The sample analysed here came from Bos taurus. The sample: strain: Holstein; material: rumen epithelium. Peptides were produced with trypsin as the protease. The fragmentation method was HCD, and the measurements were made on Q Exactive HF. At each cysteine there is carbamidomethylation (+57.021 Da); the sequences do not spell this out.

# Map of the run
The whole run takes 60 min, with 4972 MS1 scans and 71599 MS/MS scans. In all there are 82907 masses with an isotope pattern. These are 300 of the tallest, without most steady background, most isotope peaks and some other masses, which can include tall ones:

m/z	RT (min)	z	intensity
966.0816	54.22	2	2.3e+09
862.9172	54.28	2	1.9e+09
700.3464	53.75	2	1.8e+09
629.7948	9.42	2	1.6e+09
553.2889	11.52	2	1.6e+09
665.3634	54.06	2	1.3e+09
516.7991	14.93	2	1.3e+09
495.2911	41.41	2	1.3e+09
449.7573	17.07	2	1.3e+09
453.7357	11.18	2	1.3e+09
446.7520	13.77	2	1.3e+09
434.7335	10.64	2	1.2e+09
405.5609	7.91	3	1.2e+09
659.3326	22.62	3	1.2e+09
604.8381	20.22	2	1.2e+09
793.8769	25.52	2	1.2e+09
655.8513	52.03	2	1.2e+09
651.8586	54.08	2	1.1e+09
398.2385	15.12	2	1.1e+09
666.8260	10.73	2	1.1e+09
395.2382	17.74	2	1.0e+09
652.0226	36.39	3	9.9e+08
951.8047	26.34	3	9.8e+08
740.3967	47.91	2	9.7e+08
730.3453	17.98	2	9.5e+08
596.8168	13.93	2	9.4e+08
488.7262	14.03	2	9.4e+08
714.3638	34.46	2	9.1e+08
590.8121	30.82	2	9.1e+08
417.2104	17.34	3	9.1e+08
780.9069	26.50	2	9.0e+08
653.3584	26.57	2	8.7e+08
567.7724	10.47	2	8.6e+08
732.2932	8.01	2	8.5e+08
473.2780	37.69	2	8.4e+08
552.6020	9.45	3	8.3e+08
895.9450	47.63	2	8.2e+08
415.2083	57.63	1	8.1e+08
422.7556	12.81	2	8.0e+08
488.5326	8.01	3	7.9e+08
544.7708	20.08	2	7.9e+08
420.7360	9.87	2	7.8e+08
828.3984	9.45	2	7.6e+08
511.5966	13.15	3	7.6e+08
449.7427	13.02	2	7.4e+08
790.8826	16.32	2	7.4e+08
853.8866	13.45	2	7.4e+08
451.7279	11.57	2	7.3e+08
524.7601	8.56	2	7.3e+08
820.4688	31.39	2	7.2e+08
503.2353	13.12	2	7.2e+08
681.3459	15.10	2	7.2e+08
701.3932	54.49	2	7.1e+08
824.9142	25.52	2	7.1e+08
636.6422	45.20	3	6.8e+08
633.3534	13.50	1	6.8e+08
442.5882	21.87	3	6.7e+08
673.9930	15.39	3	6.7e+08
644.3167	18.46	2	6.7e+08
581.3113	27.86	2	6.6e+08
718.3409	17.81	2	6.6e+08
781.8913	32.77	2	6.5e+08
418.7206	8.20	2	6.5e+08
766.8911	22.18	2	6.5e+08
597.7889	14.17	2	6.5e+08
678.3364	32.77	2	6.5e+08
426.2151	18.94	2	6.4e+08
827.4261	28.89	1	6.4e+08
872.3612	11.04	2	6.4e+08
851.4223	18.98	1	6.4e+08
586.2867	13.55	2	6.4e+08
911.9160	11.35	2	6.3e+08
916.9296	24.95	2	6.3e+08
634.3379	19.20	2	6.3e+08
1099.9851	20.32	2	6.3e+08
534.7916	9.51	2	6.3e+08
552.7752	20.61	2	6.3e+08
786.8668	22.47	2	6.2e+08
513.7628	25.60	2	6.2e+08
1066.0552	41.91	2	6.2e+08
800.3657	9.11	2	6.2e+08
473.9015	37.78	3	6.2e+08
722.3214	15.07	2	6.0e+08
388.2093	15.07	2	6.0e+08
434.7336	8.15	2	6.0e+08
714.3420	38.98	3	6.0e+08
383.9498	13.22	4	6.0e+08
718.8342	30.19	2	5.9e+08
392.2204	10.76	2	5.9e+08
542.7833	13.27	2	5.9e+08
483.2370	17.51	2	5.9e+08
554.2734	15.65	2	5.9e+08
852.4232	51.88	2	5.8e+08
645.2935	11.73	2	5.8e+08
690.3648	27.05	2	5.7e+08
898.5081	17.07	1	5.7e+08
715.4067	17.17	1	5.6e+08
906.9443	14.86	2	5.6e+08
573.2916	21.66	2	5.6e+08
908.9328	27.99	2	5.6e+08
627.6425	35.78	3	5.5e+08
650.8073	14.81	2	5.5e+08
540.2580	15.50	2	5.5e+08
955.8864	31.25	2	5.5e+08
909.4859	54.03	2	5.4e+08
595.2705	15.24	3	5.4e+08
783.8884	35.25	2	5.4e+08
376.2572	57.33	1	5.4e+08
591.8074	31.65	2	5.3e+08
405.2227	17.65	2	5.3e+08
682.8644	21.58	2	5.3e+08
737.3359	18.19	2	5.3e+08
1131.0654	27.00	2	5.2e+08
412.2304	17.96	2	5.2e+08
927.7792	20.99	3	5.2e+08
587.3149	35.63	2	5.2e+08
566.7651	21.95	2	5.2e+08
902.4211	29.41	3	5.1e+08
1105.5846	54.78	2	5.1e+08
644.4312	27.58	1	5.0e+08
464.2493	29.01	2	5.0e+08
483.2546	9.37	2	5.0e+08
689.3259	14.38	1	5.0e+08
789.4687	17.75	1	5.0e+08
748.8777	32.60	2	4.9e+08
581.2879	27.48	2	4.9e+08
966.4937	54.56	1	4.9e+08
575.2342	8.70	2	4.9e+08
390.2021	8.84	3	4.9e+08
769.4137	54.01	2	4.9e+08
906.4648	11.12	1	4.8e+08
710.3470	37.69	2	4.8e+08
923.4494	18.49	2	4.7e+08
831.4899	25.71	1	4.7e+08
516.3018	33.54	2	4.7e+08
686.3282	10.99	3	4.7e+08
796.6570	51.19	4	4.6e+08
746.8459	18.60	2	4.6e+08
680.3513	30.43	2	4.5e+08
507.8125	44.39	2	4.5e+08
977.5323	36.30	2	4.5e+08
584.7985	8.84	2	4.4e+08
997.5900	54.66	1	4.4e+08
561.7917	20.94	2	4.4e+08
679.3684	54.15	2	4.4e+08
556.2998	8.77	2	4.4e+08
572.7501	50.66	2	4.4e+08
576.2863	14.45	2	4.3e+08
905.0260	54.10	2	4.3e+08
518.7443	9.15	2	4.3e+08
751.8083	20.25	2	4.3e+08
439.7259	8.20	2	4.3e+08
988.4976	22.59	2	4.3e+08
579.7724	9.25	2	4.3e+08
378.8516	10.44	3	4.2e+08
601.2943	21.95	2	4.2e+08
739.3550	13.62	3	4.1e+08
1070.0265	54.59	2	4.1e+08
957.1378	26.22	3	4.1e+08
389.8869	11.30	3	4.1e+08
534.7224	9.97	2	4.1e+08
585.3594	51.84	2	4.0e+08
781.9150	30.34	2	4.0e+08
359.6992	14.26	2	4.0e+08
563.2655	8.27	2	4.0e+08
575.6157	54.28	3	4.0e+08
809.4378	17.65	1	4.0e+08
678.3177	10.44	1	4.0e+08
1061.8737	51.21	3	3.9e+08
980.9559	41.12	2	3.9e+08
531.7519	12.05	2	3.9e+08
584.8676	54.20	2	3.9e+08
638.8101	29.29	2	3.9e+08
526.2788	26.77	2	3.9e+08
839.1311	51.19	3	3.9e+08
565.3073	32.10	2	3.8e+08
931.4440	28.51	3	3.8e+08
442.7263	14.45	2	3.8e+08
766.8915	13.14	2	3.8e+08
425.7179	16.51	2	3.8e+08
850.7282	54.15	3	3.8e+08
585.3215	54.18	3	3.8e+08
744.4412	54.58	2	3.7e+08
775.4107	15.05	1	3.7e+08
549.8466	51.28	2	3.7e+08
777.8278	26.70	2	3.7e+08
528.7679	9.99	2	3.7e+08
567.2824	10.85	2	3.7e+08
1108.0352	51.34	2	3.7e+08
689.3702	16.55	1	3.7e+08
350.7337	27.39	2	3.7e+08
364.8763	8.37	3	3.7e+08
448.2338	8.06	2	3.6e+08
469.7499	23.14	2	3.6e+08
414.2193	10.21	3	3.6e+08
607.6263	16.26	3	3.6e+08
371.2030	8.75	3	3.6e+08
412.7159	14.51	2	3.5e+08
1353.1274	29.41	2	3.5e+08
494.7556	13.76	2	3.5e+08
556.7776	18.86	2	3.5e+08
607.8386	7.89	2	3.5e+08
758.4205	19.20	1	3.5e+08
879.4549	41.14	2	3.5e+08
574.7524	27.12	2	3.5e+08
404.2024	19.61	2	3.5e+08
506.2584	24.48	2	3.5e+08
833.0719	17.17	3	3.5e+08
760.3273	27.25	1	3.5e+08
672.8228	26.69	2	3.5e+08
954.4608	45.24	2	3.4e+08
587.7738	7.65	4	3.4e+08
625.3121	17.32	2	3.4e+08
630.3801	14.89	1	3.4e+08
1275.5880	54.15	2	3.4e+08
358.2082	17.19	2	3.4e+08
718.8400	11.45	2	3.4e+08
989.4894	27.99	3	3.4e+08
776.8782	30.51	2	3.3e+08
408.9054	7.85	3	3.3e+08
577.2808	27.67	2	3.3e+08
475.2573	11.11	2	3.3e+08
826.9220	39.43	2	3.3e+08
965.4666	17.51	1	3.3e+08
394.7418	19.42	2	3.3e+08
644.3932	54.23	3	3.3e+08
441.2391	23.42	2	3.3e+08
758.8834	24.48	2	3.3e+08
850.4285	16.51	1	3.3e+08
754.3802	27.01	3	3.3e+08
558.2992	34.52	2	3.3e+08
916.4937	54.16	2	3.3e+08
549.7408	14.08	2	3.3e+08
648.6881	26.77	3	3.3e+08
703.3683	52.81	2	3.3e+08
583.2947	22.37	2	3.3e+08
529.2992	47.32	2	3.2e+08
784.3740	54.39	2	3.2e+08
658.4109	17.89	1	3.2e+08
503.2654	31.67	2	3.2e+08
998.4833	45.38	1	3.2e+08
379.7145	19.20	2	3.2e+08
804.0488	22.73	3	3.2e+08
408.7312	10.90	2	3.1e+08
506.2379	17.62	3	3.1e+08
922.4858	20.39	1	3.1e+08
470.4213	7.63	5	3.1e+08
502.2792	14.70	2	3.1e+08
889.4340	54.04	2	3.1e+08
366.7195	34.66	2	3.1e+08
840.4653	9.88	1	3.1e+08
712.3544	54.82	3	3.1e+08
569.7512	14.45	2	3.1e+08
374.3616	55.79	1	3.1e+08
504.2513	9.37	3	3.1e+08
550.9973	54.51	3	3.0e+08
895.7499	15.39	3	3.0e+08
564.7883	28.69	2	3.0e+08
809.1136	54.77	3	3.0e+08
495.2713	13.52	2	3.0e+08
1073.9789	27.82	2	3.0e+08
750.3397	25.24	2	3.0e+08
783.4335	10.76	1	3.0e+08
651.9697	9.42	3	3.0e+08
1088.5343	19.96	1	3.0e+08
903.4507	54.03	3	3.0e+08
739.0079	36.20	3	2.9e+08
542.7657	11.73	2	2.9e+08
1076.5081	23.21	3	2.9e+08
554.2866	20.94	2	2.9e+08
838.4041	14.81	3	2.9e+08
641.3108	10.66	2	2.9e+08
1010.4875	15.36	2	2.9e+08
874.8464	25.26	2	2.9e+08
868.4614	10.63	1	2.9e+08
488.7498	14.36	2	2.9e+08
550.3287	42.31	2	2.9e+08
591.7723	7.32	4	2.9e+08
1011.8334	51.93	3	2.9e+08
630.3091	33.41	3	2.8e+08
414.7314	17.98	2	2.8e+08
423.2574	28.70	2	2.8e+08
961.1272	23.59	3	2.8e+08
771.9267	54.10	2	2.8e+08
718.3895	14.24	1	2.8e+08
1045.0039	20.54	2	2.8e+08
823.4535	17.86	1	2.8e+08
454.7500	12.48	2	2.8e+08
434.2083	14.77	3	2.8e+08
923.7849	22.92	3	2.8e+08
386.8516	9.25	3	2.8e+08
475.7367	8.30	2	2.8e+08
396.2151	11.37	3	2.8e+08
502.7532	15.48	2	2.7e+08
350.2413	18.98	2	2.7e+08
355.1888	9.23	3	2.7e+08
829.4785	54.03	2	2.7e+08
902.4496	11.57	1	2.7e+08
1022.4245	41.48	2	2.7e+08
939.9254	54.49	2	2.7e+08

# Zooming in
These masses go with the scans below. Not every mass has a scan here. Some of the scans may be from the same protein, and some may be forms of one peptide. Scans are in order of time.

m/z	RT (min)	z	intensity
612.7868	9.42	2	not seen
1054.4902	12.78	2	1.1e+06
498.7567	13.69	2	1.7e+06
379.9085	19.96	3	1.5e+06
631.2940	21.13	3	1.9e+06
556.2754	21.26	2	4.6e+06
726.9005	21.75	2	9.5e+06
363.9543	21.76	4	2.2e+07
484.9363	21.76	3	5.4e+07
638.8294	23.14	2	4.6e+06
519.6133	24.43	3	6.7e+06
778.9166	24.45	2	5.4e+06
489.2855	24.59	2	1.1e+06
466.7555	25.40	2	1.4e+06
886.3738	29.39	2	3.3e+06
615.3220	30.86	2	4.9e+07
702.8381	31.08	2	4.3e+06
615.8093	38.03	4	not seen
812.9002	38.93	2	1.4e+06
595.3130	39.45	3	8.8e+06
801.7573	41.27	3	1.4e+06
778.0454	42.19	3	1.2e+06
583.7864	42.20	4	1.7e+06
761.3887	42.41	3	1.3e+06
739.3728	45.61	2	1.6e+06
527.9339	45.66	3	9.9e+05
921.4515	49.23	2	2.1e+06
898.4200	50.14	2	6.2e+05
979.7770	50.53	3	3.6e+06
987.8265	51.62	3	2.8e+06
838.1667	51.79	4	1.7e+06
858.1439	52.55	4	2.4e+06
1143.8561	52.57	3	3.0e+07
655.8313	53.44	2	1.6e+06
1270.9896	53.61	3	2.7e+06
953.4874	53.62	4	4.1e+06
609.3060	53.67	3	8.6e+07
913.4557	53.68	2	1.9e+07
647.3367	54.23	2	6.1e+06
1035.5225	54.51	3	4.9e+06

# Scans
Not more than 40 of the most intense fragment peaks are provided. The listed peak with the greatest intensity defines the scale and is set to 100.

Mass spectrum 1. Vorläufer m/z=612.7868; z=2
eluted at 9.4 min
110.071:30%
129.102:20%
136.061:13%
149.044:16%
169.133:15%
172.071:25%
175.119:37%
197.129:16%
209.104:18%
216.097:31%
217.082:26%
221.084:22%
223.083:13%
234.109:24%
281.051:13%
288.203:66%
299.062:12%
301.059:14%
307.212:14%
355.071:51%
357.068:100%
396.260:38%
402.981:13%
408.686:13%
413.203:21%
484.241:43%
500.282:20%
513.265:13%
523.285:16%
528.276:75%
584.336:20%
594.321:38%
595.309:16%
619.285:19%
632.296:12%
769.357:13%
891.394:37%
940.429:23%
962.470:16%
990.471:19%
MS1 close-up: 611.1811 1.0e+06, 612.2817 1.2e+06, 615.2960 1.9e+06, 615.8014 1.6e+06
Ranking:
- GNLGNHDNDLR [99%]
From: Kallikrein K (KLNK, A0A1R3UDV1)
Peaks accounted for: 110.07 [imm H] | 172.07 [b2] | 175.12 [y1] | 288.20 [y2] | 632.30 [y5] | 769.36 [y6] | 940.43 [y8]

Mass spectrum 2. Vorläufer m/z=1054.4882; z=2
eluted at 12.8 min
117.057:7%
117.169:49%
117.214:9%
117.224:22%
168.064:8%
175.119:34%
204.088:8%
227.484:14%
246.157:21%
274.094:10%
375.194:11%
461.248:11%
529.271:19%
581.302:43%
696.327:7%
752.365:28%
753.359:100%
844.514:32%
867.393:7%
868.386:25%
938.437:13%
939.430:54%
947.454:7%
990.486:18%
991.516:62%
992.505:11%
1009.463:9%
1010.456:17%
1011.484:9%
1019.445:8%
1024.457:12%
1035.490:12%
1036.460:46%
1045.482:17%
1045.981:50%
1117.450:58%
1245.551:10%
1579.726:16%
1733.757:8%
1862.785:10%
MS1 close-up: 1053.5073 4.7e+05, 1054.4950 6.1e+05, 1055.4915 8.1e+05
Ranking:
- KREDCSPEDKPYIDEAR [90%]
From: Carboxymethylenebutenolidase homolog (CMBL, F1N2I5)
Peaks accounted for: 175.12 [y1] | 246.16 [y2] | 375.19 [y3] | 529.27 [b4] | 867.39 [b14(2+)] | 991.52 [y8] | 1045.48 [parent-H2O(2+)] | 1045.98 [parent-NH3(2+)] | 1117.45 [b9] | 1245.55 [b10] | 1579.73 [y13] | 1733.76 [b14]

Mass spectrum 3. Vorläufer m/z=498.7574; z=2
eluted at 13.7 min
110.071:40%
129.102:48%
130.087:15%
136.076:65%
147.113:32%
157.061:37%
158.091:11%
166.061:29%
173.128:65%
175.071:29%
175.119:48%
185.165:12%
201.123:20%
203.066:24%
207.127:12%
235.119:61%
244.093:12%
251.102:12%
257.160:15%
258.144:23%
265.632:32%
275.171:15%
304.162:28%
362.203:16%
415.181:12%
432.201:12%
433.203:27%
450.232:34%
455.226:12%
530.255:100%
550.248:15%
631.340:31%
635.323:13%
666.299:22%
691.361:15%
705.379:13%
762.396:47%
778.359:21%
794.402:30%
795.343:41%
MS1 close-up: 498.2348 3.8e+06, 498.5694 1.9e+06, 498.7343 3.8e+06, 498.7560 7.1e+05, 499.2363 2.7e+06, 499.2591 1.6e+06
Ranking:
- PHATEVSQK [99%]
From: Apolipoprotein A-IV (APOA4, Q32PJ2)
Peaks accounted for: 110.07 [imm H] | 129.10 [y1-H2O] | 130.09 [y1-NH3] | 147.11 [y1] | 235.12 [b2] | 257.16 [y2-H2O] | 258.14 [y2-NH3] | 275.17 [y2] | 362.20 [y3] | 450.23 [y8(2+)] | 691.36 [y6] | 762.40 [y7]

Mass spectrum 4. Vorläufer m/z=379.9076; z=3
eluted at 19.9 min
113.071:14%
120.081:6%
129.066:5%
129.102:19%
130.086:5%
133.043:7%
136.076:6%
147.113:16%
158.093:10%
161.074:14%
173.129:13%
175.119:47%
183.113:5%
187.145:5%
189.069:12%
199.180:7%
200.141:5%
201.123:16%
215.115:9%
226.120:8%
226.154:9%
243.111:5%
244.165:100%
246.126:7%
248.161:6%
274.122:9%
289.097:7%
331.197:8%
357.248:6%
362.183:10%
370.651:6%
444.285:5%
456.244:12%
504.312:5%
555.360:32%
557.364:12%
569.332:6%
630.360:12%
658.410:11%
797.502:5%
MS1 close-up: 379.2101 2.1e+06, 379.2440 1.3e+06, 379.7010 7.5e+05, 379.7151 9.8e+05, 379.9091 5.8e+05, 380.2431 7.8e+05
Ranking:
- IQVNKPAVLR [80%]
- KAVPGLDVLPK selected as M+1 [5%]
More than one peptide fits the precursor and some of the fragments.
From: Deoxyribose-phosphate aldolase (DERA, Q3T0V9), if the peptide is right
Peaks accounted for (best match): 158.09 [y1-NH3] | 175.12 [y1] | 504.31 [y9-NH3(2+)] | 555.36 [y5] | 797.50 [y7]

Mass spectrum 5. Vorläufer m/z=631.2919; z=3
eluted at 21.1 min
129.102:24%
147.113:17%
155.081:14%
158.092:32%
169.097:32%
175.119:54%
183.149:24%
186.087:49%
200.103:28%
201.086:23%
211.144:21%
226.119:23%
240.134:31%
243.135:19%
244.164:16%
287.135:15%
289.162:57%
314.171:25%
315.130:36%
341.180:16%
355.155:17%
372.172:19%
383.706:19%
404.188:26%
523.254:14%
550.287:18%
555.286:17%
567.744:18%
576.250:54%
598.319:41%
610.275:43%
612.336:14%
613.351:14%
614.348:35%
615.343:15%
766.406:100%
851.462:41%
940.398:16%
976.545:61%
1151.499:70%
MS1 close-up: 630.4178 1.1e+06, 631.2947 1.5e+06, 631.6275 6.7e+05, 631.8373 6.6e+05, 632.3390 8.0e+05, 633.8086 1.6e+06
Ranking:
- NAELEAIPNSGMDHTHR [90%]
From: Choline transporter-like protein (SLC44A1, A0AAA9T4C9)
Peaks accounted for: 158.09 [a2] | 175.12 [y1] | 186.09 [b2] | 287.14 [a3] | 314.17 [internal-AEL] | 315.13 [b3] | 550.29 [y4] | 567.74 [y10-NH3(2+)] | 576.25 [y10(2+)] | 940.40 [y8] | 1151.50 [y10]

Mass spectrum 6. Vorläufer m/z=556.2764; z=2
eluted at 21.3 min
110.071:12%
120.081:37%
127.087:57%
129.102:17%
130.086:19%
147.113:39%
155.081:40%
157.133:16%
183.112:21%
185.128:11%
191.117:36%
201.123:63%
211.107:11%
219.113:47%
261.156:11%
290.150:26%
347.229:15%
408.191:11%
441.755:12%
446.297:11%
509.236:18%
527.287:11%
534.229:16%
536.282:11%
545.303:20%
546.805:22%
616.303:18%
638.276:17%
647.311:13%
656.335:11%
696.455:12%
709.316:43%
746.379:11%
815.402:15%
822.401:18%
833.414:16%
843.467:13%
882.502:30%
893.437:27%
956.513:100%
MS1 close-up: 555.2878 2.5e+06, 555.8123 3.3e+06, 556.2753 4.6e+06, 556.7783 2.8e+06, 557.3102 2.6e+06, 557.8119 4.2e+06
Ranking:
- FAALAETCTK [99%]
From: a variant or close relative of Desmocollin-3 (DSC3, Q28060)
Peaks accounted for: 120.08 [imm F] | 129.10 [y1-H2O] | 130.09 [y1-NH3] | 147.11 [y1] | 191.12 [a2] | 219.11 [b2] | 290.15 [b3] | 408.19 [y3] | 509.24 [y4] | 638.28 [y5] | 709.32 [y6] | 822.40 [y7] | 893.44 [y8]

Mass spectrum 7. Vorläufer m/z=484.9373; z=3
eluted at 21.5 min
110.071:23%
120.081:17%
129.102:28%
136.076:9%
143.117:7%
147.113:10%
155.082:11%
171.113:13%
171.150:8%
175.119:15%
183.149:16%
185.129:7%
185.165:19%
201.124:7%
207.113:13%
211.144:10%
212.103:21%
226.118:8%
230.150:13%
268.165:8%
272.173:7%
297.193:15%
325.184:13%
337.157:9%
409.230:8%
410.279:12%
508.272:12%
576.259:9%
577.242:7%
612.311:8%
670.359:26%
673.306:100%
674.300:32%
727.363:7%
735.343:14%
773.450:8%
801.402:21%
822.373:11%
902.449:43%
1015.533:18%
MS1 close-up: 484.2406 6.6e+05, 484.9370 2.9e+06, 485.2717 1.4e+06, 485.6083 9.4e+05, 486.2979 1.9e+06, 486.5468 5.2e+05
Ranking:
- IGGPLLTKPGSCPR [99%]
From: a variant or close relative of Peptidase inhibitor 3, skin-derived (SKALP) (PI3, F6QLE3)
Peaks accounted for: 143.12 [a2] | 155.08 [internal-GP] | 171.11 [b2] | 175.12 [y1] | 183.15 [internal-PL-CO] | 211.14 [internal-PL] | 212.10 [internal-GGP] | 230.15 [internal-TK] | 268.17 [internal-GPL] | 272.17 [y2] | 297.19 [a4] | 325.18 [b4] | 337.16 [y6(2+)] | 409.23 [y11(3+)] | 508.27 [y9(2+)] | 576.26 [y5] | 670.36 [y13(2+)] | 673.31 [y6] | 801.40 [y7] | 902.45 [y8] | 1015.53 [y9]

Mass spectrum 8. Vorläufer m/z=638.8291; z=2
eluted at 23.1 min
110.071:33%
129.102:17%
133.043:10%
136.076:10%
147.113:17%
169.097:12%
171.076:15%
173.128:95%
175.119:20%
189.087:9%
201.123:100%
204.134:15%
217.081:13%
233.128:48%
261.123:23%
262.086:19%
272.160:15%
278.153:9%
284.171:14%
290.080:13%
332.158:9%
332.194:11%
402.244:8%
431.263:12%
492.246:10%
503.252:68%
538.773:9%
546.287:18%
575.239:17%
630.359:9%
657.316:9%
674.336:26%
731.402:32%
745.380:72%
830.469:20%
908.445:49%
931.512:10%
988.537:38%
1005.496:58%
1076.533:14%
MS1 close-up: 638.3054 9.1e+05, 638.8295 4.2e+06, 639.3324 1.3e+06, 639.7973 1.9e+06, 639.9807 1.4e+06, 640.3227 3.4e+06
Ranking:
- SLAPYAQDVQGK [99%]
From: Apolipoprotein A-IV (APOA4, Q32PJ2)
Peaks accounted for: 129.10 [y1-H2O] | 136.08 [imm Y] | 147.11 [y1] | 169.10 [internal-AP] | 173.13 [a2] | 201.12 [b2] | 204.13 [y2] | 233.13 [internal-PY-CO] | 261.12 [internal-PY] | 272.16 [b3] | 332.16 [internal-APY] | 332.19 [y3] | 431.26 [y4] | 503.25 [y9(2+)] | 538.77 [y10(2+)] | 546.29 [y5] | 657.32 [y6-NH3] | 745.38 [y7] | 908.45 [y8] | 1005.50 [y9] | 1076.53 [y10]
Likely co-fragmented peptide: CEGTVTLDQVR (2+), giving 175.12 [y1] | 290.08 [b2] | 402.24 [y3] | 630.36 [y5] | 731.40 [y6] | 830.47 [y7] | 988.54 [y9]

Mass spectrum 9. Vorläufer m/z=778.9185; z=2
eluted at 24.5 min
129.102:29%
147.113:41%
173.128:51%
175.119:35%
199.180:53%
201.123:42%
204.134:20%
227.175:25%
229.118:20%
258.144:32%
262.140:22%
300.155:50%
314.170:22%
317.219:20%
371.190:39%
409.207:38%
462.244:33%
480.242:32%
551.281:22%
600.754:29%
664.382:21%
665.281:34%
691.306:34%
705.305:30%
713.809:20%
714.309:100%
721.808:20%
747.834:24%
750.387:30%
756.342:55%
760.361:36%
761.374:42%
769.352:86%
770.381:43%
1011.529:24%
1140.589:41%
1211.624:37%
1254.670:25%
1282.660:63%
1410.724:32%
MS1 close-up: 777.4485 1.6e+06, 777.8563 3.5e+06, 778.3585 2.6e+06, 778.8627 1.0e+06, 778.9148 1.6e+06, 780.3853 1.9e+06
Ranking:
- TVSPDRLELEAAQK [90%]
From: Importin subunit beta-1 (KPNB1, E1BFV0)
Peaks accounted for: 129.10 [y1-H2O] | 147.11 [y1] | 173.13 [a2] | 201.12 [b2] | 258.14 [y2-NH3] | 314.17 [internal-LEA] | 1140.59 [b10] | 1211.62 [b11] | 1254.67 [a12] | 1282.66 [b12] | 1410.72 [b13]

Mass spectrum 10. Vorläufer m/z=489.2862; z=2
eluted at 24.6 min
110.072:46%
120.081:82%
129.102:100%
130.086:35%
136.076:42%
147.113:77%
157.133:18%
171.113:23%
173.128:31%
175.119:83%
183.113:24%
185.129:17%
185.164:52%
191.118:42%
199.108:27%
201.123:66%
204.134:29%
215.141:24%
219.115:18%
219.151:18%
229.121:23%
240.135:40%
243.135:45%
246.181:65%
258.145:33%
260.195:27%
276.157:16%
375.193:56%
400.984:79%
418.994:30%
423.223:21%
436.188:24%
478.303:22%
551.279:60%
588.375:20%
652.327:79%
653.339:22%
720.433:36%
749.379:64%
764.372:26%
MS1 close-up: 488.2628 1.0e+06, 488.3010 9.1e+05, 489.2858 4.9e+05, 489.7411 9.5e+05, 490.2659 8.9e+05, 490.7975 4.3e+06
Ranking:
- EKEIAFLK [98%]
From: Inhibitor of nuclear factor kappa-B kinase-interacting protein (IKBIP, A2VE53)
Peaks accounted for: 120.08 [imm F] | 129.10 [y1-H2O] | 130.09 [y1-NH3] | 147.11 [y1] | 240.14 [b2-H2O] | 258.15 [b2] | 260.20 [y2] | 478.30 [y4] | 720.43 [y6]
Likely co-fragmented peptide: LDPTGAFEK (2+), giving 229.12 [b2] | 276.16 [y2] | 423.22 [y3] | 551.28 [y5] | 652.33 [y6] | 749.38 [y7]

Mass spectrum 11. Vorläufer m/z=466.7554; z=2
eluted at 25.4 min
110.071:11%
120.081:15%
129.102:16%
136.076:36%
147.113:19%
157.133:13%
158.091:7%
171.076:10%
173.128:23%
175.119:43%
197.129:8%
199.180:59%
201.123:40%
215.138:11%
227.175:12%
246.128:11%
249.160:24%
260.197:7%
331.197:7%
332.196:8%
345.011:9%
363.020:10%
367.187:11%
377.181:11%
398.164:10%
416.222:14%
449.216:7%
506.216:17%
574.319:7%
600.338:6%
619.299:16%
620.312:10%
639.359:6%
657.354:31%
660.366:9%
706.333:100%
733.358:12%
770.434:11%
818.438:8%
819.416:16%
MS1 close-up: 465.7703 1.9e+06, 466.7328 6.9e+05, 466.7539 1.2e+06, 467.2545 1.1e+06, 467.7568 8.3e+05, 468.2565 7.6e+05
Ranking:
- LLSLESDR [99%]
From: Inhibitor of nuclear factor kappa-B kinase-interacting protein (IKBIP, A2VE53)
Peaks accounted for: 158.09 [y1-NH3] | 173.13 [internal-LS-CO] | 175.12 [y1] | 199.18 [a2] | 201.12 [internal-LS] | 227.18 [b2] | 377.18 [y3] | 506.22 [y4] | 619.30 [y5] | 706.33 [y6] | 819.42 [y7]

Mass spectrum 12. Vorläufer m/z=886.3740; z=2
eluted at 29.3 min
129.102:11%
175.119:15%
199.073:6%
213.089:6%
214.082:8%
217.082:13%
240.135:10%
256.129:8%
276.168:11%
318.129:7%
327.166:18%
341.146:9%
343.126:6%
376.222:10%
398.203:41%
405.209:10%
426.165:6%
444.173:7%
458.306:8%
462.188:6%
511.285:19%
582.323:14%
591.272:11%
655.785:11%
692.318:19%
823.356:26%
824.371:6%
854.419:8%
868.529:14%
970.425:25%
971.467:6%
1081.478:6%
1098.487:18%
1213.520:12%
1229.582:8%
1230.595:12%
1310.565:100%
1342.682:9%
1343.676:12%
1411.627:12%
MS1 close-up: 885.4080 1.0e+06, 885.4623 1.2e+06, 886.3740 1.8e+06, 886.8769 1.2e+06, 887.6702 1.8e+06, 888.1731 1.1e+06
Ranking:
- GSSETPDQFMTADETR [99%]
From: CD44 antigen (CD44, Q29423)
Peaks accounted for: 175.12 [y1] | 199.07 [internal-SE-H2O] | 214.08 [b3-H2O] | 217.08 [internal-SE] | 276.17 [y2] | 318.13 [internal-SET] | 341.15 [internal-PDQ] | 343.13 [b4-H2O] | 405.21 [y3] | 444.17 [b5-H2O] | 462.19 [b5] | 591.27 [y5] | 655.79 [y11(2+)] | 692.32 [y6] | 823.36 [y7] | 970.43 [y8] | 1081.48 [y9-NH3] | 1098.49 [y9] | 1213.52 [y10] | 1310.57 [y11] | 1411.63 [y12]

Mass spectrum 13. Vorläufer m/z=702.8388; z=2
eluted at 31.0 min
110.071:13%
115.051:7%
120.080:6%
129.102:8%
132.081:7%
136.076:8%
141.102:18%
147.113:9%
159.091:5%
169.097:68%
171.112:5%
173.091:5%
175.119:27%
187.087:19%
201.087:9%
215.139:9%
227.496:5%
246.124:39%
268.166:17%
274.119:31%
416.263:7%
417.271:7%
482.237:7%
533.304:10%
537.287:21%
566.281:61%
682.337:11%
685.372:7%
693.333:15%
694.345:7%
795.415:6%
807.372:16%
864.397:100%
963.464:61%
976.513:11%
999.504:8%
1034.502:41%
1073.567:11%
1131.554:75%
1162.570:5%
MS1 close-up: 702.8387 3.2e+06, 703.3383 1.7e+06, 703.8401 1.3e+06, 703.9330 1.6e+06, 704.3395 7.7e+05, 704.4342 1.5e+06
Ranking:
- SWPAVGNCSSAIR [99%]
From: Hemopexin (HPX, Q3SZV7)
Peaks accounted for: 141.10 [internal-PA-CO] | 159.09 [imm W] | 169.10 [internal-PA] | 171.11 [internal-AV] | 175.12 [y1] | 246.12 [a2] | 268.17 [internal-PAV] | 274.12 [b2] | 482.24 [y9(2+)] | 533.30 [y5] | 566.28 [y11(2+)] | 693.33 [y6] | 807.37 [y7] | 864.40 [y8] | 963.46 [y9] | 1034.50 [y10] | 1131.55 [y11]
Likely co-fragmented peptide: ELYGFLHQQNR (2+), giving 682.34 [y5] | 795.42 [y6] | 999.50 [y8] | 1162.57 [y9]

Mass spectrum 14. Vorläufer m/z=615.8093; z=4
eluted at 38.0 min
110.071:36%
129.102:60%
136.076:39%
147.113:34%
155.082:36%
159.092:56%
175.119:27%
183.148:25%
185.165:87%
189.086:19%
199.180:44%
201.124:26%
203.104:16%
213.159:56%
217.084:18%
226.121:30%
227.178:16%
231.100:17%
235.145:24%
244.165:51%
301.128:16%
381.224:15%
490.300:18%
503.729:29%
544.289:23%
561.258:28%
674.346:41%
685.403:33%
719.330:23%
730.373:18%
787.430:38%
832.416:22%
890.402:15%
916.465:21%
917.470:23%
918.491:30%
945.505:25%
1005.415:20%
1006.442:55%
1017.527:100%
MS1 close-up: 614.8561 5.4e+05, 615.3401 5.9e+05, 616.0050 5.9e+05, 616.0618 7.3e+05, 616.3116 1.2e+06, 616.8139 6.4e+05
Ranking:
- KVVYPDKPQLGMVDCWYHPK [90%]
From: Poly [ADP-ribose] polymerase 1 (PARP1, P18493)
Peaks accounted for: 110.07 [imm H] | 129.10 [y1-H2O] | 136.08 [imm Y] | 147.11 [y1] | 159.09 [imm W] | 244.17 [y2] | 381.22 [y3] | 490.30 [b4] | 544.29 [y4] | 730.37 [y5] | 890.40 [y6] | 1005.42 [y7]

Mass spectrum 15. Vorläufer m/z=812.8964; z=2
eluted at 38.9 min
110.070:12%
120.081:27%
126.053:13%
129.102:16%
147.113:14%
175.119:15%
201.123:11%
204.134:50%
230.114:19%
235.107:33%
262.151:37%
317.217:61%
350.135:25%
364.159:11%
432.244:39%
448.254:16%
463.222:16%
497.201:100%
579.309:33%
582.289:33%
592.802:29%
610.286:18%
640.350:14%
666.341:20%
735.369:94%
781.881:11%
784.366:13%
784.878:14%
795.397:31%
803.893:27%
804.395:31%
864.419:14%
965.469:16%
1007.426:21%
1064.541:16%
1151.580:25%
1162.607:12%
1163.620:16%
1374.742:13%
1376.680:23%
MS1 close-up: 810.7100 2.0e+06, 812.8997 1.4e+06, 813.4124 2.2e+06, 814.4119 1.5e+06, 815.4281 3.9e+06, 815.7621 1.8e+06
Ranking:
- GFQEVVTPNIYN[Deamidated]SR [70%]
- GFQEVVTPN[Deamidated]IYNSR [5%]
The fragments leave the site open.
From: Threonine--tRNA ligase 1, cytoplasmic (TARS1, Q3ZBV8), if the peptide is right
Peaks accounted for (best match): 120.08 [imm F] | 175.12 [y1] | 262.15 [y2] | 803.89 [parent-H2O(2+)] | 804.40 [parent-NH3(2+)] | 864.42 [y7] | 965.47 [y8] | 1064.54 [y9] | 1163.62 [y10]

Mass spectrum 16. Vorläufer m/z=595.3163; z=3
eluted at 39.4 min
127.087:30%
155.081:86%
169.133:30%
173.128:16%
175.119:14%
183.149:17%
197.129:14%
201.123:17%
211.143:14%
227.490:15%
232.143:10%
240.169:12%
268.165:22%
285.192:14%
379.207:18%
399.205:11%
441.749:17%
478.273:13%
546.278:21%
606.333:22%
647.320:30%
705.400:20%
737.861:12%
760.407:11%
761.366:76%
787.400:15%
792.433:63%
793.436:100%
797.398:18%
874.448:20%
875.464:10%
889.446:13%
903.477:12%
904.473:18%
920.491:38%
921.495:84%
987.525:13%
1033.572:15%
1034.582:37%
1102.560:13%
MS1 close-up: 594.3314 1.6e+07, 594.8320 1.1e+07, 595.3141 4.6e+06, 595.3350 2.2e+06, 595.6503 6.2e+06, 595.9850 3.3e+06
Ranking:
- IPVEDKDLINTANWR [99%]
From: Desmocollin-3 (DSC3, Q28060)
Peaks accounted for: 175.12 [y1] | 183.15 [a2] | 211.14 [b2] | 399.21 [b7(2+)] | 546.28 [y4] | 647.32 [y5] | 737.86 [y12(2+)] | 761.37 [y6] | 787.40 [y13(2+)] | 797.40 [b7] | 874.45 [y7] | 987.53 [y8] | 1102.56 [y9]
Likely co-fragmented peptide: GPLQSVQVFGR (2+), giving 155.08 [b2] | 268.17 [b3] | 379.21 [y3] | 478.27 [y4] | 606.33 [y5] | 705.40 [y6] | 792.43 [y7] | 920.49 [y8] | 1033.57 [y9]

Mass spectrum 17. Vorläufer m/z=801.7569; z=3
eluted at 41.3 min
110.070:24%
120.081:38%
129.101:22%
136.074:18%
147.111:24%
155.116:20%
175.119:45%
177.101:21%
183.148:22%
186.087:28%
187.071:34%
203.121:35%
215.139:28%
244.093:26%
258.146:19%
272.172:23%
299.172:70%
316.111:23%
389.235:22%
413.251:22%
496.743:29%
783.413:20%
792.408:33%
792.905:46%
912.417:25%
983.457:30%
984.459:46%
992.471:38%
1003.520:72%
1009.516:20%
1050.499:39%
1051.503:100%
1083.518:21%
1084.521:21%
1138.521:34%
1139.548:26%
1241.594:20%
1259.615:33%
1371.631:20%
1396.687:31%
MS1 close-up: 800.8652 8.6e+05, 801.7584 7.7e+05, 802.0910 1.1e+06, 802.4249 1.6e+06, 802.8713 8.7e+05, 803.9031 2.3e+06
Ranking:
- QGLVPLVNSVHGSQLGNAEDLQK [90%]
From: Apolipoprotein A-IV (APOA4, Q32PJ2)
Peaks accounted for: 110.07 [imm H] | 147.11 [y1] | 186.09 [b2] | 258.15 [y2-NH3] | 299.17 [b3] | 1003.52 [y19(2+)] | 1259.62 [y12] | 1396.69 [y13]

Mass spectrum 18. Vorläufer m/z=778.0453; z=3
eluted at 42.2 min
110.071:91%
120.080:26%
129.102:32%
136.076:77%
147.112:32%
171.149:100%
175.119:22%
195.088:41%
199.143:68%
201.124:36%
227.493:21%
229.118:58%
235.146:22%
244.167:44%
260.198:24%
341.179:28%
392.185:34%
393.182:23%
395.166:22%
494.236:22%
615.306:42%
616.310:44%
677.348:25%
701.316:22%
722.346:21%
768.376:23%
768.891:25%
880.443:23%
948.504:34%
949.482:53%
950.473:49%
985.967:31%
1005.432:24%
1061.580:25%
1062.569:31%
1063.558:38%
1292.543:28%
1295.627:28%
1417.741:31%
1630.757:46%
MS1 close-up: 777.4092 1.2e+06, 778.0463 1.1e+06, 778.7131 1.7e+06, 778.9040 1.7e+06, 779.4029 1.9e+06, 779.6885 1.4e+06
Relative to scan 14, the neutral mass is about 128.09 Da lighter. Shared peaks include that scan's y1, y2 and y7.
Ranking:
- VVYPDKPQLGMVDCWYHPK [90%]
From: Poly [ADP-ribose] polymerase 1 (PARP1, P18493)
Peaks accounted for: 110.07 [imm H] | 129.10 [y1-H2O] | 136.08 [imm Y] | 147.11 [y1] | 171.15 [a2] | 199.14 [b2] | 244.17 [y2] | 985.97 [y16(2+)] | 1005.43 [y7] | 1292.54 [y10] | 1630.76 [y13]

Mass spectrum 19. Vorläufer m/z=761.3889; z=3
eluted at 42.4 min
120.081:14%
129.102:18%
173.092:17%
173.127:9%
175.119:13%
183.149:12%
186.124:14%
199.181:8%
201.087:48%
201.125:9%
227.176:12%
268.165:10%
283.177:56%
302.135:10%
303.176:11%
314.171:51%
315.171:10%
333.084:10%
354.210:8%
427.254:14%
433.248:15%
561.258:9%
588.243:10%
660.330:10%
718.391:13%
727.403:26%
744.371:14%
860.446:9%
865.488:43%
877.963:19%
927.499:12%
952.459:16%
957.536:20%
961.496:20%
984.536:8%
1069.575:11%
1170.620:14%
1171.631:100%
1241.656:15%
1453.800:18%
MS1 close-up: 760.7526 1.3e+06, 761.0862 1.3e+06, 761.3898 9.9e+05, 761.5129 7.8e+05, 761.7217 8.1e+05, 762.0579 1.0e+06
Ranking:
- AAGCDIPVASVATGFPAAQTHLK [60%]
From: Deoxyribose-phosphate aldolase (DERA, Q3T0V9), if the peptide is right
Peaks accounted for: 120.08 [imm F] | 129.10 [y1-H2O] | 433.25 [y8(2+)] | 588.24 [b6] | 865.49 [y8] | 1069.58 [y10] | 1170.62 [y11] | 1241.66 [y12]
Likely co-fragmented peptide: AELLVTEAPGKPITVTVEEQR (3+), giving 175.12 [y1] | 201.09 [b2] | 303.18 [y2] | 314.17 [b3] | 427.25 [b4] | 561.26 [y4] | 660.33 [y5] | 860.45 [y7] | 961.50 [y8] | 1171.63 [y10] | 1453.80 [y13]

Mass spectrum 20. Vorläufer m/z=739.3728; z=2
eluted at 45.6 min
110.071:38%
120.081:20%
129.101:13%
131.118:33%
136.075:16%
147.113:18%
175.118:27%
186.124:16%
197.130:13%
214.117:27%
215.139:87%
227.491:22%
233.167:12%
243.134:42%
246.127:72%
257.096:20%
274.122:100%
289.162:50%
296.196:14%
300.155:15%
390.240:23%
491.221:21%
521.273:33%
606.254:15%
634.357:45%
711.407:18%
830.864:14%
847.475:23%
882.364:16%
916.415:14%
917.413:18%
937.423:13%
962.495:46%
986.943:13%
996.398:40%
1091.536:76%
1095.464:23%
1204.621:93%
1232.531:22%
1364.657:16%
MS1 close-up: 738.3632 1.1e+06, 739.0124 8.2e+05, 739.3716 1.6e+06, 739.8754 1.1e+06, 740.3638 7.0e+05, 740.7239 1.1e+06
Ranking:
- ICLEDNVLMSGVK [99%]
From: Protein FAM3C (FAM3C, A5PKI3)
Peaks accounted for: 129.10 [y1-H2O] | 147.11 [y1] | 186.12 [internal-NV-CO] | 214.12 [internal-NV] | 215.14 [internal-LE-CO] | 243.13 [internal-LE] | 246.13 [a2] | 274.12 [b2] | 390.24 [y4] | 521.27 [y5] | 634.36 [y6] | 847.48 [y8] | 962.50 [y9] | 1091.54 [y10] | 1204.62 [y11] | 1364.66 [y12]

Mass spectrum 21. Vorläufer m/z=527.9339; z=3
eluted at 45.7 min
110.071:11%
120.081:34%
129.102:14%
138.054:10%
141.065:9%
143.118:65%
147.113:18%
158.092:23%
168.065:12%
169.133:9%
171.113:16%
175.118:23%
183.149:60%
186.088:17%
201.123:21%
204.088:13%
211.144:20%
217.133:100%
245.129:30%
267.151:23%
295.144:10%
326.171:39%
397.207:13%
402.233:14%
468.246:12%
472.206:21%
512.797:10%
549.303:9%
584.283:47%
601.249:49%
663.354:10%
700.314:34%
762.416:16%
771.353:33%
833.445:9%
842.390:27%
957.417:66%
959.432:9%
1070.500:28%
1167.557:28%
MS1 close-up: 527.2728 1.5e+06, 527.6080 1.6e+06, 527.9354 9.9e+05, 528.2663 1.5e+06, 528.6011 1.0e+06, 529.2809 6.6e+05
Ranking:
- GIPFPLDAAVECHR [99%]
From: Hemopexin (HPX, Q3SZV7)
Peaks accounted for: 110.07 [imm H] | 120.08 [imm F] | 143.12 [a2] | 158.09 [y1-NH3] | 171.11 [b2] | 175.12 [y1] | 183.15 [internal-IP-CO] | 211.14 [internal-IP] | 217.13 [internal-PF-CO] | 245.13 [internal-PF] | 326.17 [internal-PLD] | 397.21 [internal-PLDA] | 468.25 [internal-PLDAA] | 472.21 [y3] | 584.28 [y10(2+)] | 601.25 [y4] | 700.31 [y5] | 771.35 [y6] | 842.39 [y7] | 957.42 [y8] | 1070.50 [y9] | 1167.56 [y10]

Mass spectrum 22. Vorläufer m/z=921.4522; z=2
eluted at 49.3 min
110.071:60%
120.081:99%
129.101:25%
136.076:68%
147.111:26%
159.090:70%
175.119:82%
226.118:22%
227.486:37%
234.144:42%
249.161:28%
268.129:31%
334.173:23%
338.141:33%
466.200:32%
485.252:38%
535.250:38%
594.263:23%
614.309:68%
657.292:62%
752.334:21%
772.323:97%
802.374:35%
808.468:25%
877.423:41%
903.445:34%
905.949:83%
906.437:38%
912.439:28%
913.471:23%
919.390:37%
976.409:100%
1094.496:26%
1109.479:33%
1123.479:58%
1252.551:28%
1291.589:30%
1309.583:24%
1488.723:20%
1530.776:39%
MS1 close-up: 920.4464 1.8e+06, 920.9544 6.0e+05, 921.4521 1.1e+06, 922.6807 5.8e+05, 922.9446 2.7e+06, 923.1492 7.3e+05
Ranking:
- [Acetyl]-SAHQQGTELDLSWISK [99%]
From: Deoxyribose-phosphate aldolase (DERA, Q3T0V9)
Peaks accounted for: 110.07 [imm H] | 129.10 [y1-H2O] | 147.11 [y1] | 159.09 [imm W] | 234.14 [y2] | 338.14 [b3] | 466.20 [b4] | 594.26 [b5] | 752.33 [b7] | 912.44 [parent-H2O(2+)] | 1109.48 [b10] | 1291.59 [b12-H2O] | 1309.58 [b12]

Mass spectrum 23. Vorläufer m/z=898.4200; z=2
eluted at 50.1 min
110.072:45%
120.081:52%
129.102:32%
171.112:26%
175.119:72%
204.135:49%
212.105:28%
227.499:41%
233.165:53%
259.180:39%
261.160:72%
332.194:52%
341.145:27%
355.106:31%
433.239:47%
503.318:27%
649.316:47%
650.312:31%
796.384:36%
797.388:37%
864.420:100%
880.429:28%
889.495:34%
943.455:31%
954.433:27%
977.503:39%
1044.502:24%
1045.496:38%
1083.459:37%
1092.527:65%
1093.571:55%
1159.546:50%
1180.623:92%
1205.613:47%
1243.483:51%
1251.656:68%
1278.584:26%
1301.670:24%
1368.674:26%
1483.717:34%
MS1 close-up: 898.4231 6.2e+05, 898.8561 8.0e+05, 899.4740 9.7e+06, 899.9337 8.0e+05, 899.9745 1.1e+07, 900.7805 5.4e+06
Ranking:
- NPTDYIDLPFSSSPSR [90%]
From: Sorbin and SH3 domain containing 1 (SORBS1, A0A3Q1LRD5)
Peaks accounted for: 120.08 [imm F] | 175.12 [y1] | 212.11 [b2] | 864.42 [y8] | 977.50 [y9] | 1092.53 [y10] | 1205.61 [y11] | 1368.67 [y12] | 1483.72 [y13]

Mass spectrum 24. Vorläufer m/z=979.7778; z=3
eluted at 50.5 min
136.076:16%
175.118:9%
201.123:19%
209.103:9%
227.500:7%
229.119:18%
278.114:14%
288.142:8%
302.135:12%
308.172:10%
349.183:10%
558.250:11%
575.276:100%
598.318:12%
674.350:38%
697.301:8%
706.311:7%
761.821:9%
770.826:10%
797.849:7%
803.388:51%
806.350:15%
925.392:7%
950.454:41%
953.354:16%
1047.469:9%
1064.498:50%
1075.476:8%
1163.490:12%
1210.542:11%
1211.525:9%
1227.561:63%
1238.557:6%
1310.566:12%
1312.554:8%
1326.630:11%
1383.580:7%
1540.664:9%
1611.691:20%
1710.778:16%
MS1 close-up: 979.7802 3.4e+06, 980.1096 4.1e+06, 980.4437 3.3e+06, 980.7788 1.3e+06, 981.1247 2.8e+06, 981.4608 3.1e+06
Ranking:
- VEDENDNHPIFTEAVYNFEVPESSR [99%]
From: Desmocollin-3 (DSC3, Q28060)
Peaks accounted for: 136.08 [imm Y] | 175.12 [y1] | 201.12 [a2] | 229.12 [b2] | 278.11 [internal-YN] | 288.14 [y5(2+)] | 302.14 [internal-TEA] | 349.18 [y3] | 558.25 [y5-NH3] | 575.28 [y5] | 674.35 [y6] | 697.30 [b12-H2O(2+)] | 706.31 [b12(2+)] | 761.82 [b13-H2O(2+)] | 770.83 [b13(2+)] | 797.85 [b14-NH3(2+)] | 803.39 [y7] | 806.35 [b14(2+)] | 950.45 [y8] | 953.35 [b8] | 1047.47 [y9-NH3] | 1064.50 [y9] | 1163.49 [b10] | 1210.54 [y10-NH3] | 1227.56 [y10] | 1310.57 [b11] | 1326.63 [y11] | 1540.66 [b13] | 1611.69 [b14] | 1710.78 [b15]

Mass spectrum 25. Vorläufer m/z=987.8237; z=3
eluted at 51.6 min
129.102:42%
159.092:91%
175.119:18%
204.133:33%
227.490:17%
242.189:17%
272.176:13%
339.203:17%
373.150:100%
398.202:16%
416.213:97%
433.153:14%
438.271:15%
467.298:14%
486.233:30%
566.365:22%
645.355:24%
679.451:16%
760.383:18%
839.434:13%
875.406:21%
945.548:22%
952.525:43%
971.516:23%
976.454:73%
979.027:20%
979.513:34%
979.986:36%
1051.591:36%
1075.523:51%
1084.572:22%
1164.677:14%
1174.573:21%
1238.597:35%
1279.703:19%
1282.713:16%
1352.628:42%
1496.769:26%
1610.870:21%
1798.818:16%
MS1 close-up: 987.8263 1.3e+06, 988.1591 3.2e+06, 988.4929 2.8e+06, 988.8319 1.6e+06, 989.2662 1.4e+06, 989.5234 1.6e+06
Ranking: unidentified

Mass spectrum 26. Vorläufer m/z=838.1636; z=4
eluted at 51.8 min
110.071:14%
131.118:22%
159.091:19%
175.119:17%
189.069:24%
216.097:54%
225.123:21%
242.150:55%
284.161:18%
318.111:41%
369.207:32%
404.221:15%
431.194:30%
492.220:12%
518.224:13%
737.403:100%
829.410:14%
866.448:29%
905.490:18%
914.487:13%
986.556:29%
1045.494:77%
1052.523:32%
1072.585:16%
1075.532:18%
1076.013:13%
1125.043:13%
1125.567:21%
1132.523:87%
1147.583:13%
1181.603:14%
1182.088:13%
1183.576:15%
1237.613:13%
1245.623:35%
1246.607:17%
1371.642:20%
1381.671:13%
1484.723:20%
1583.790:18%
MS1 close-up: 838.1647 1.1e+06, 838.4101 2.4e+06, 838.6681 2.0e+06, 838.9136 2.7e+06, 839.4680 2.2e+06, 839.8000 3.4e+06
Ranking:
- LQSQMSGQQLVDQSHVVLSTMWEPHVTQR [99%]
From: Bifunctional coenzyme A synthase (COASY, E1BEL9)
Peaks accounted for: 110.07 [imm H] | 159.09 [imm W] | 175.12 [y1] | 216.10 [internal-QS] | 225.12 [b2-NH3] | 242.15 [b2] | 369.21 [y6(2+)] | 404.22 [y3] | 737.40 [y6] | 866.45 [y7] | 1052.52 [y8] | 1075.53 [y18(2+)] | 1125.04 [y19(2+)] | 1181.60 [y20(2+)] | 1183.58 [y9] | 1245.62 [y21(2+)] | 1371.64 [y11] | 1381.67 [y24(2+)] | 1484.72 [y12] | 1583.79 [y13]

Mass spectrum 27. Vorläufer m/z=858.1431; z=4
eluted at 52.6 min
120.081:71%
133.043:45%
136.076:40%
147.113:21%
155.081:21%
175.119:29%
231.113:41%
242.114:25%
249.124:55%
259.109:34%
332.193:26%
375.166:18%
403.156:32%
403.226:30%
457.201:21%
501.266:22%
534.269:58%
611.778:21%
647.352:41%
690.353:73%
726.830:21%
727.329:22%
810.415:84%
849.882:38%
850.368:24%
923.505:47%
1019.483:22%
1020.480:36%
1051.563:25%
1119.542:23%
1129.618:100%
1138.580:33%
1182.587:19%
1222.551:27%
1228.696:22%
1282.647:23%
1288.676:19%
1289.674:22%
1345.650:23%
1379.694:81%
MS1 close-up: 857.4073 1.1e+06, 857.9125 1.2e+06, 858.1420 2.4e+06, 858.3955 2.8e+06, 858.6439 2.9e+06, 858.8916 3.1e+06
Ranking:
- EFGSPDGVCLHSVDAAFTCPGSSQLYIMAGQK [90%]
From: Hemopexin (HPX, Q3SZV7)
Peaks accounted for: 120.08 [imm F] | 133.04 [imm C(cam)] | 136.08 [imm Y] | 147.11 [y1] | 155.08 [internal-PG] | 242.11 [internal-GSP] | 249.12 [a2] | 259.11 [b2-H2O] | 332.19 [y3] | 403.16 [b4-H2O] | 403.23 [y4] | 457.20 [internal-PGSSQ] | 534.27 [y5] | 647.35 [y6] | 690.35 [y13(2+)] | 810.42 [y7] | 923.51 [y8] | 1051.56 [y9] | 1138.58 [y10] | 1282.65 [y12] | 1379.69 [y13]

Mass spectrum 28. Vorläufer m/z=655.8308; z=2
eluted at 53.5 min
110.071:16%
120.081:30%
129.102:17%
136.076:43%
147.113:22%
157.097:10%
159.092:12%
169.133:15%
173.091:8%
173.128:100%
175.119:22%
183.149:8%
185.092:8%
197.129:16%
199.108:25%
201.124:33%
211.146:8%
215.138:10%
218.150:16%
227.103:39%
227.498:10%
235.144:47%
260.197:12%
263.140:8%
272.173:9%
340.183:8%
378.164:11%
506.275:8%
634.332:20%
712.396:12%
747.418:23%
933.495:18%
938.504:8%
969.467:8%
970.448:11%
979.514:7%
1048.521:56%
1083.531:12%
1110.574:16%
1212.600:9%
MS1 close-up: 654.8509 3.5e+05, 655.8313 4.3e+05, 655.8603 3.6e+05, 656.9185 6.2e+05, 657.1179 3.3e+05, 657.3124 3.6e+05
Ranking:
- YVDWIQTVMR [99%]
From: Kallikrein K (KLNK, A0A1R3UDV1)
Peaks accounted for: 136.08 [imm Y] | 159.09 [imm W] | 175.12 [y1] | 235.14 [a2] | 263.14 [b2] | 378.16 [b3] | 506.28 [y4] | 634.33 [y5] | 747.42 [y6] | 933.50 [y7] | 1048.52 [y8]

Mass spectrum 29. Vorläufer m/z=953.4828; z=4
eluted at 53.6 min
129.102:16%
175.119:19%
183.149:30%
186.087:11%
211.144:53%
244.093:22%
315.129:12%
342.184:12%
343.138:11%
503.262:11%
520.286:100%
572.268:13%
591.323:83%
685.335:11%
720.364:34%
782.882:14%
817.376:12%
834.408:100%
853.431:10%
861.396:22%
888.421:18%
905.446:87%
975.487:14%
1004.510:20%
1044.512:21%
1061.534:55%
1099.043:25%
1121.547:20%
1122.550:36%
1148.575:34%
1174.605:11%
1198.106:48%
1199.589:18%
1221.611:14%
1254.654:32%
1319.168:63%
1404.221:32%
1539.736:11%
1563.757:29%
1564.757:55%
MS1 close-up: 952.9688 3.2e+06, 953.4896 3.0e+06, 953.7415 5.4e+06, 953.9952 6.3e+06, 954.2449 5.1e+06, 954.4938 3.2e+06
Ranking:
- ATNEGVLSVVKPLDYEESHQVVLEIGVANEAPFTR [90%]
From: Desmocollin-3 (DSC3, Q28060)
Peaks accounted for: 175.12 [y1] | 183.15 [internal-PL-CO] | 186.09 [internal-AN] | 211.14 [internal-PL] | 244.09 [internal-NE] | 315.13 [internal-ANE] | 503.26 [y4-NH3] | 520.29 [y4] | 572.27 [b6] | 591.32 [y5] | 720.36 [y6] | 817.38 [y7-NH3] | 834.41 [y7] | 853.43 [b9-H2O] | 888.42 [y8-NH3] | 905.45 [y8] | 1004.51 [y9] | 1044.51 [y10-NH3] | 1061.53 [y10] | 1099.04 [b20(2+)] | 1148.58 [b21(2+)] | 1174.61 [y11] | 1198.11 [b22(2+)] | 1254.65 [b23(2+)] | 1319.17 [b24(2+)] | 1404.22 [b26(2+)]

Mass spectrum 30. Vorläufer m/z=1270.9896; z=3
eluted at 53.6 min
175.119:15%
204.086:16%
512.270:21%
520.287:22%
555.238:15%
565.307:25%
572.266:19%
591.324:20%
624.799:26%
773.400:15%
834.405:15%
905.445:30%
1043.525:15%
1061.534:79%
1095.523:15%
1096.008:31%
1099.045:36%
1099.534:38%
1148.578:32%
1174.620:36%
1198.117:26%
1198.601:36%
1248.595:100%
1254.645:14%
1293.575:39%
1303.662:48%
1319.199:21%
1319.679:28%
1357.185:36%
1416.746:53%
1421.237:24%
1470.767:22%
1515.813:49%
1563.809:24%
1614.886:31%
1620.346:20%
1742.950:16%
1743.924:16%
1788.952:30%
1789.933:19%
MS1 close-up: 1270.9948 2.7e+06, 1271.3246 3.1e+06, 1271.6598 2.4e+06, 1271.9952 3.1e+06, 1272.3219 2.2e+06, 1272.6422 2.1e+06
The same neutral mass as scan 29, in a different charge state and at about the same time. Shared peaks include scan 29's b23(2+), y1, y4, y5, y7, y8, y10 and y11.
Ranking:
- ATNEGVLSVVKPLDYEESHQVVLEIGVANEAPFTR [99%]
From: Desmocollin-3 (DSC3, Q28060)
Peaks accounted for: 175.12 [y1] | 520.29 [y4] | 555.24 [b6-NH3] | 572.27 [b6] | 591.32 [y5] | 834.41 [y7] | 905.45 [y8] | 1043.53 [y10-H2O] | 1061.53 [y10] | 1099.05 [b20(2+)] | 1148.58 [b21(2+)] | 1174.62 [y11] | 1198.12 [b22(2+)] | 1254.65 [b23(2+)] | 1303.66 [y12] | 1357.19 [y24(2+)] | 1416.75 [y13] | 1421.24 [y25(2+)] | 1470.77 [y26(2+)] | 1515.81 [y14] | 1563.81 [y28(2+)] | 1614.89 [y15] | 1620.35 [y29(2+)] | 1742.95 [y16]

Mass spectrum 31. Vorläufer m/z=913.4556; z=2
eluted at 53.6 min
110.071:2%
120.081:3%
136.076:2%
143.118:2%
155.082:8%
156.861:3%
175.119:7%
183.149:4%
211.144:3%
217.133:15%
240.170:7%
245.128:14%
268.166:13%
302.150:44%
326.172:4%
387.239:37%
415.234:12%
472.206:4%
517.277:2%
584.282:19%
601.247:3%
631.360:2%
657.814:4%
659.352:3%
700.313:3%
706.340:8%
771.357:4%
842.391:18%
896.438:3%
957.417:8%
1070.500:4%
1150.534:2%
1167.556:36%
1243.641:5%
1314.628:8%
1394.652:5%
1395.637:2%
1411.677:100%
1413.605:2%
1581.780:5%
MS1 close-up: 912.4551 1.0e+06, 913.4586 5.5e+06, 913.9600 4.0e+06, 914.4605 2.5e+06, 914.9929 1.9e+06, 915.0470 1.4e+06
Compared with scan 21, this peptide measures about 244.12 Da heavier. Recurring here: that scan's y4, y5, y6, y7, y8, y9, y10 and y10(2+). Shifted by that mass: scan 21's b2 to 415.23 (b4 here).
Ranking:
- FPGIPFPLDAAVECHR [99%]
From: Hemopexin (HPX, Q3SZV7)
Peaks accounted for: 110.07 [imm H] | 120.08 [imm F] | 155.08 [internal-PG] | 175.12 [y1] | 183.15 [internal-IP-CO] | 211.14 [internal-IP] | 217.13 [a2] | 245.13 [b2] | 268.17 [internal-PGI] | 302.15 [b3] | 326.17 [internal-PLD] | 387.24 [a4] | 415.23 [b4] | 472.21 [y3] | 584.28 [y10(2+)] | 601.25 [y4] | 631.36 [a6] | 657.81 [y11(2+)] | 659.35 [b6] | 700.31 [y5] | 706.34 [y12(2+)] | 771.36 [y6] | 842.39 [y7] | 957.42 [y8] | 1070.50 [y9] | 1150.53 [y10-NH3] | 1167.56 [y10] | 1314.63 [y11] | 1394.65 [y12-NH3] | 1411.68 [y12] | 1581.78 [y14]

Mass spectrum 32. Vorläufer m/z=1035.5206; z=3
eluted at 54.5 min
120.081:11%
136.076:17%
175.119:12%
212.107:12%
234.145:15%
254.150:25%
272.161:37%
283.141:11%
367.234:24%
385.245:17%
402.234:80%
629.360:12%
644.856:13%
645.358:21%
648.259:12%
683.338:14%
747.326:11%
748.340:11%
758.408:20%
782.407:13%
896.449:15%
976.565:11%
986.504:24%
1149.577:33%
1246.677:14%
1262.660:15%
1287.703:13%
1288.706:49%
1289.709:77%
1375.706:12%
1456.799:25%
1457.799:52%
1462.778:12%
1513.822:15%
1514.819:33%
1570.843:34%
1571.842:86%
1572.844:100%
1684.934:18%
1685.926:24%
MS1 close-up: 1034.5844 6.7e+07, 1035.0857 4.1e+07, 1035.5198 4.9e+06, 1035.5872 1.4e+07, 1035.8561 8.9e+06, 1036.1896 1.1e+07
Ranking:
- VYGSYLVNPESGYNVSLLYDLENLPASK [90%]
From: Actin-related protein 2/3 complex subunit 2 (ARPC2, Q3MHR7)
Peaks accounted for: 136.08 [imm Y] | 234.15 [y2] | 402.23 [y4] | 629.36 [y6] | 648.26 [internal-PESGYN] | 683.34 [b6] | 758.41 [y7] | 782.41 [b7] | 896.45 [b8] | 1149.58 [y10] | 1262.66 [y11] | 1462.78 [y13]

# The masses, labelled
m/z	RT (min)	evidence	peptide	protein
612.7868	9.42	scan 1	GNLGNHDNDLR	KLNK
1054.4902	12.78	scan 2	KREDCSPEDKPYIDEAR	CMBL
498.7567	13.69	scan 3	PHATEVSQK	APOA4
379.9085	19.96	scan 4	IQVNKPAVLR (uncertain)	DERA, if the peptide is right
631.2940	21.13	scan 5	NAELEAIPNSGMDHTHR	SLC44A1
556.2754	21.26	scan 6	FAALAETCTK	a variant or close relative of DSC3
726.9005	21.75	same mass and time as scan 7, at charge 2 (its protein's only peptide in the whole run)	IGGPLLTKPGSCPR	a variant or close relative of PI3 (rests on one peptide)
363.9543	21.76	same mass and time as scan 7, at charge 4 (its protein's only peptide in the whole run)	IGGPLLTKPGSCPR	a variant or close relative of PI3 (rests on one peptide)
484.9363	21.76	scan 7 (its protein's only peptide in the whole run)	IGGPLLTKPGSCPR	a variant or close relative of PI3 (rests on one peptide)
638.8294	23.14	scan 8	SLAPYAQDVQGK	APOA4
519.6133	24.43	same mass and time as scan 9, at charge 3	TVSPDRLELEAAQK	KPNB1
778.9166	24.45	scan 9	TVSPDRLELEAAQK	KPNB1
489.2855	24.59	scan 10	EKEIAFLK	IKBIP
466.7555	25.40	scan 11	LLSLESDR	IKBIP
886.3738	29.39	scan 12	GSSETPDQFMTADETR	CD44
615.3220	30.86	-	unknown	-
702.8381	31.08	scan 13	SWPAVGNCSSAIR	HPX
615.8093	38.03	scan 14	KVVYPDKPQLGMVDCWYHPK	PARP1
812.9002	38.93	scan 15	GFQEVVTPNIYN[Deamidated]SR (uncertain)	TARS1, if the peptide is right
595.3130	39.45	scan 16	IPVEDKDLINTANWR	DSC3
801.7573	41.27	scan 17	QGLVPLVNSVHGSQLGNAEDLQK	APOA4
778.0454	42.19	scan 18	VVYPDKPQLGMVDCWYHPK	PARP1
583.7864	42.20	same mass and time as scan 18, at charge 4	VVYPDKPQLGMVDCWYHPK	PARP1
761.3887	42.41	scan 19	AAGCDIPVASVATGFPAAQTHLK (uncertain)	DERA, if the peptide is right
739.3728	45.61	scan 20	ICLEDNVLMSGVK	FAM3C
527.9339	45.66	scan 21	GIPFPLDAAVECHR	HPX
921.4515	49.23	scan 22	[Acetyl]-SAHQQGTELDLSWISK	DERA
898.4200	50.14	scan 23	NPTDYIDLPFSSSPSR	SORBS1
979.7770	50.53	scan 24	VEDENDNHPIFTEAVYNFEVPESSR	DSC3
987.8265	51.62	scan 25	unknown	-
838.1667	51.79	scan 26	LQSQMSGQQLVDQSHVVLSTMWEPHVTQR	COASY
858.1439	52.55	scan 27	EFGSPDGVCLHSVDAAFTCPGSSQLYIMAGQK	HPX
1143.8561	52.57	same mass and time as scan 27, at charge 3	EFGSPDGVCLHSVDAAFTCPGSSQLYIMAGQK	HPX
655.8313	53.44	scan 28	YVDWIQTVMR	KLNK
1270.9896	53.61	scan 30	ATNEGVLSVVKPLDYEESHQVVLEIGVANEAPFTR	DSC3
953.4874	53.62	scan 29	ATNEGVLSVVKPLDYEESHQVVLEIGVANEAPFTR	DSC3
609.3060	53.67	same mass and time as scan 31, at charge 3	FPGIPFPLDAAVECHR	HPX
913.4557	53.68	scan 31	FPGIPFPLDAAVECHR	HPX
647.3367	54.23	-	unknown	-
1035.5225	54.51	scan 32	VYGSYLVNPESGYNVSLLYDLENLPASK	ARPC2

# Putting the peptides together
- Scans 1 and 28: 2 peptides of Kallikrein K (KLNK, A0A1R3UDV1). These scans cover residues 114-124 and 251-260 of its 262 residues.
- Scans 3, 8 and 17: 3 peptides of Apolipoprotein A-IV (APOA4, Q32PJ2). These scans cover residues 115-123, 222-233 and 265-287 of its 380 residues.
- Scans 6, 16, 24, 29 and 30: 4 peptides of Desmocollin-3 (DSC3, Q28060) or of its close relatives.
- Scans 10 and 11: 2 peptides of Inhibitor of nuclear factor kappa-B kinase-interacting protein (IKBIP, A2VE53). These scans cover residues 259-266 and 315-322 of its 349 residues.
- Scans 13, 21, 27 and 31: 4 peptides of Hemopexin (HPX, Q3SZV7). These scans cover residues 137-152, 182-194 and 341-372 of its 459 residues.
- Scans 14 and 18: 2 peptides of Poly [ADP-ribose] polymerase 1 (PARP1, P18493). These scans cover residues 145-164 of its 1016 residues.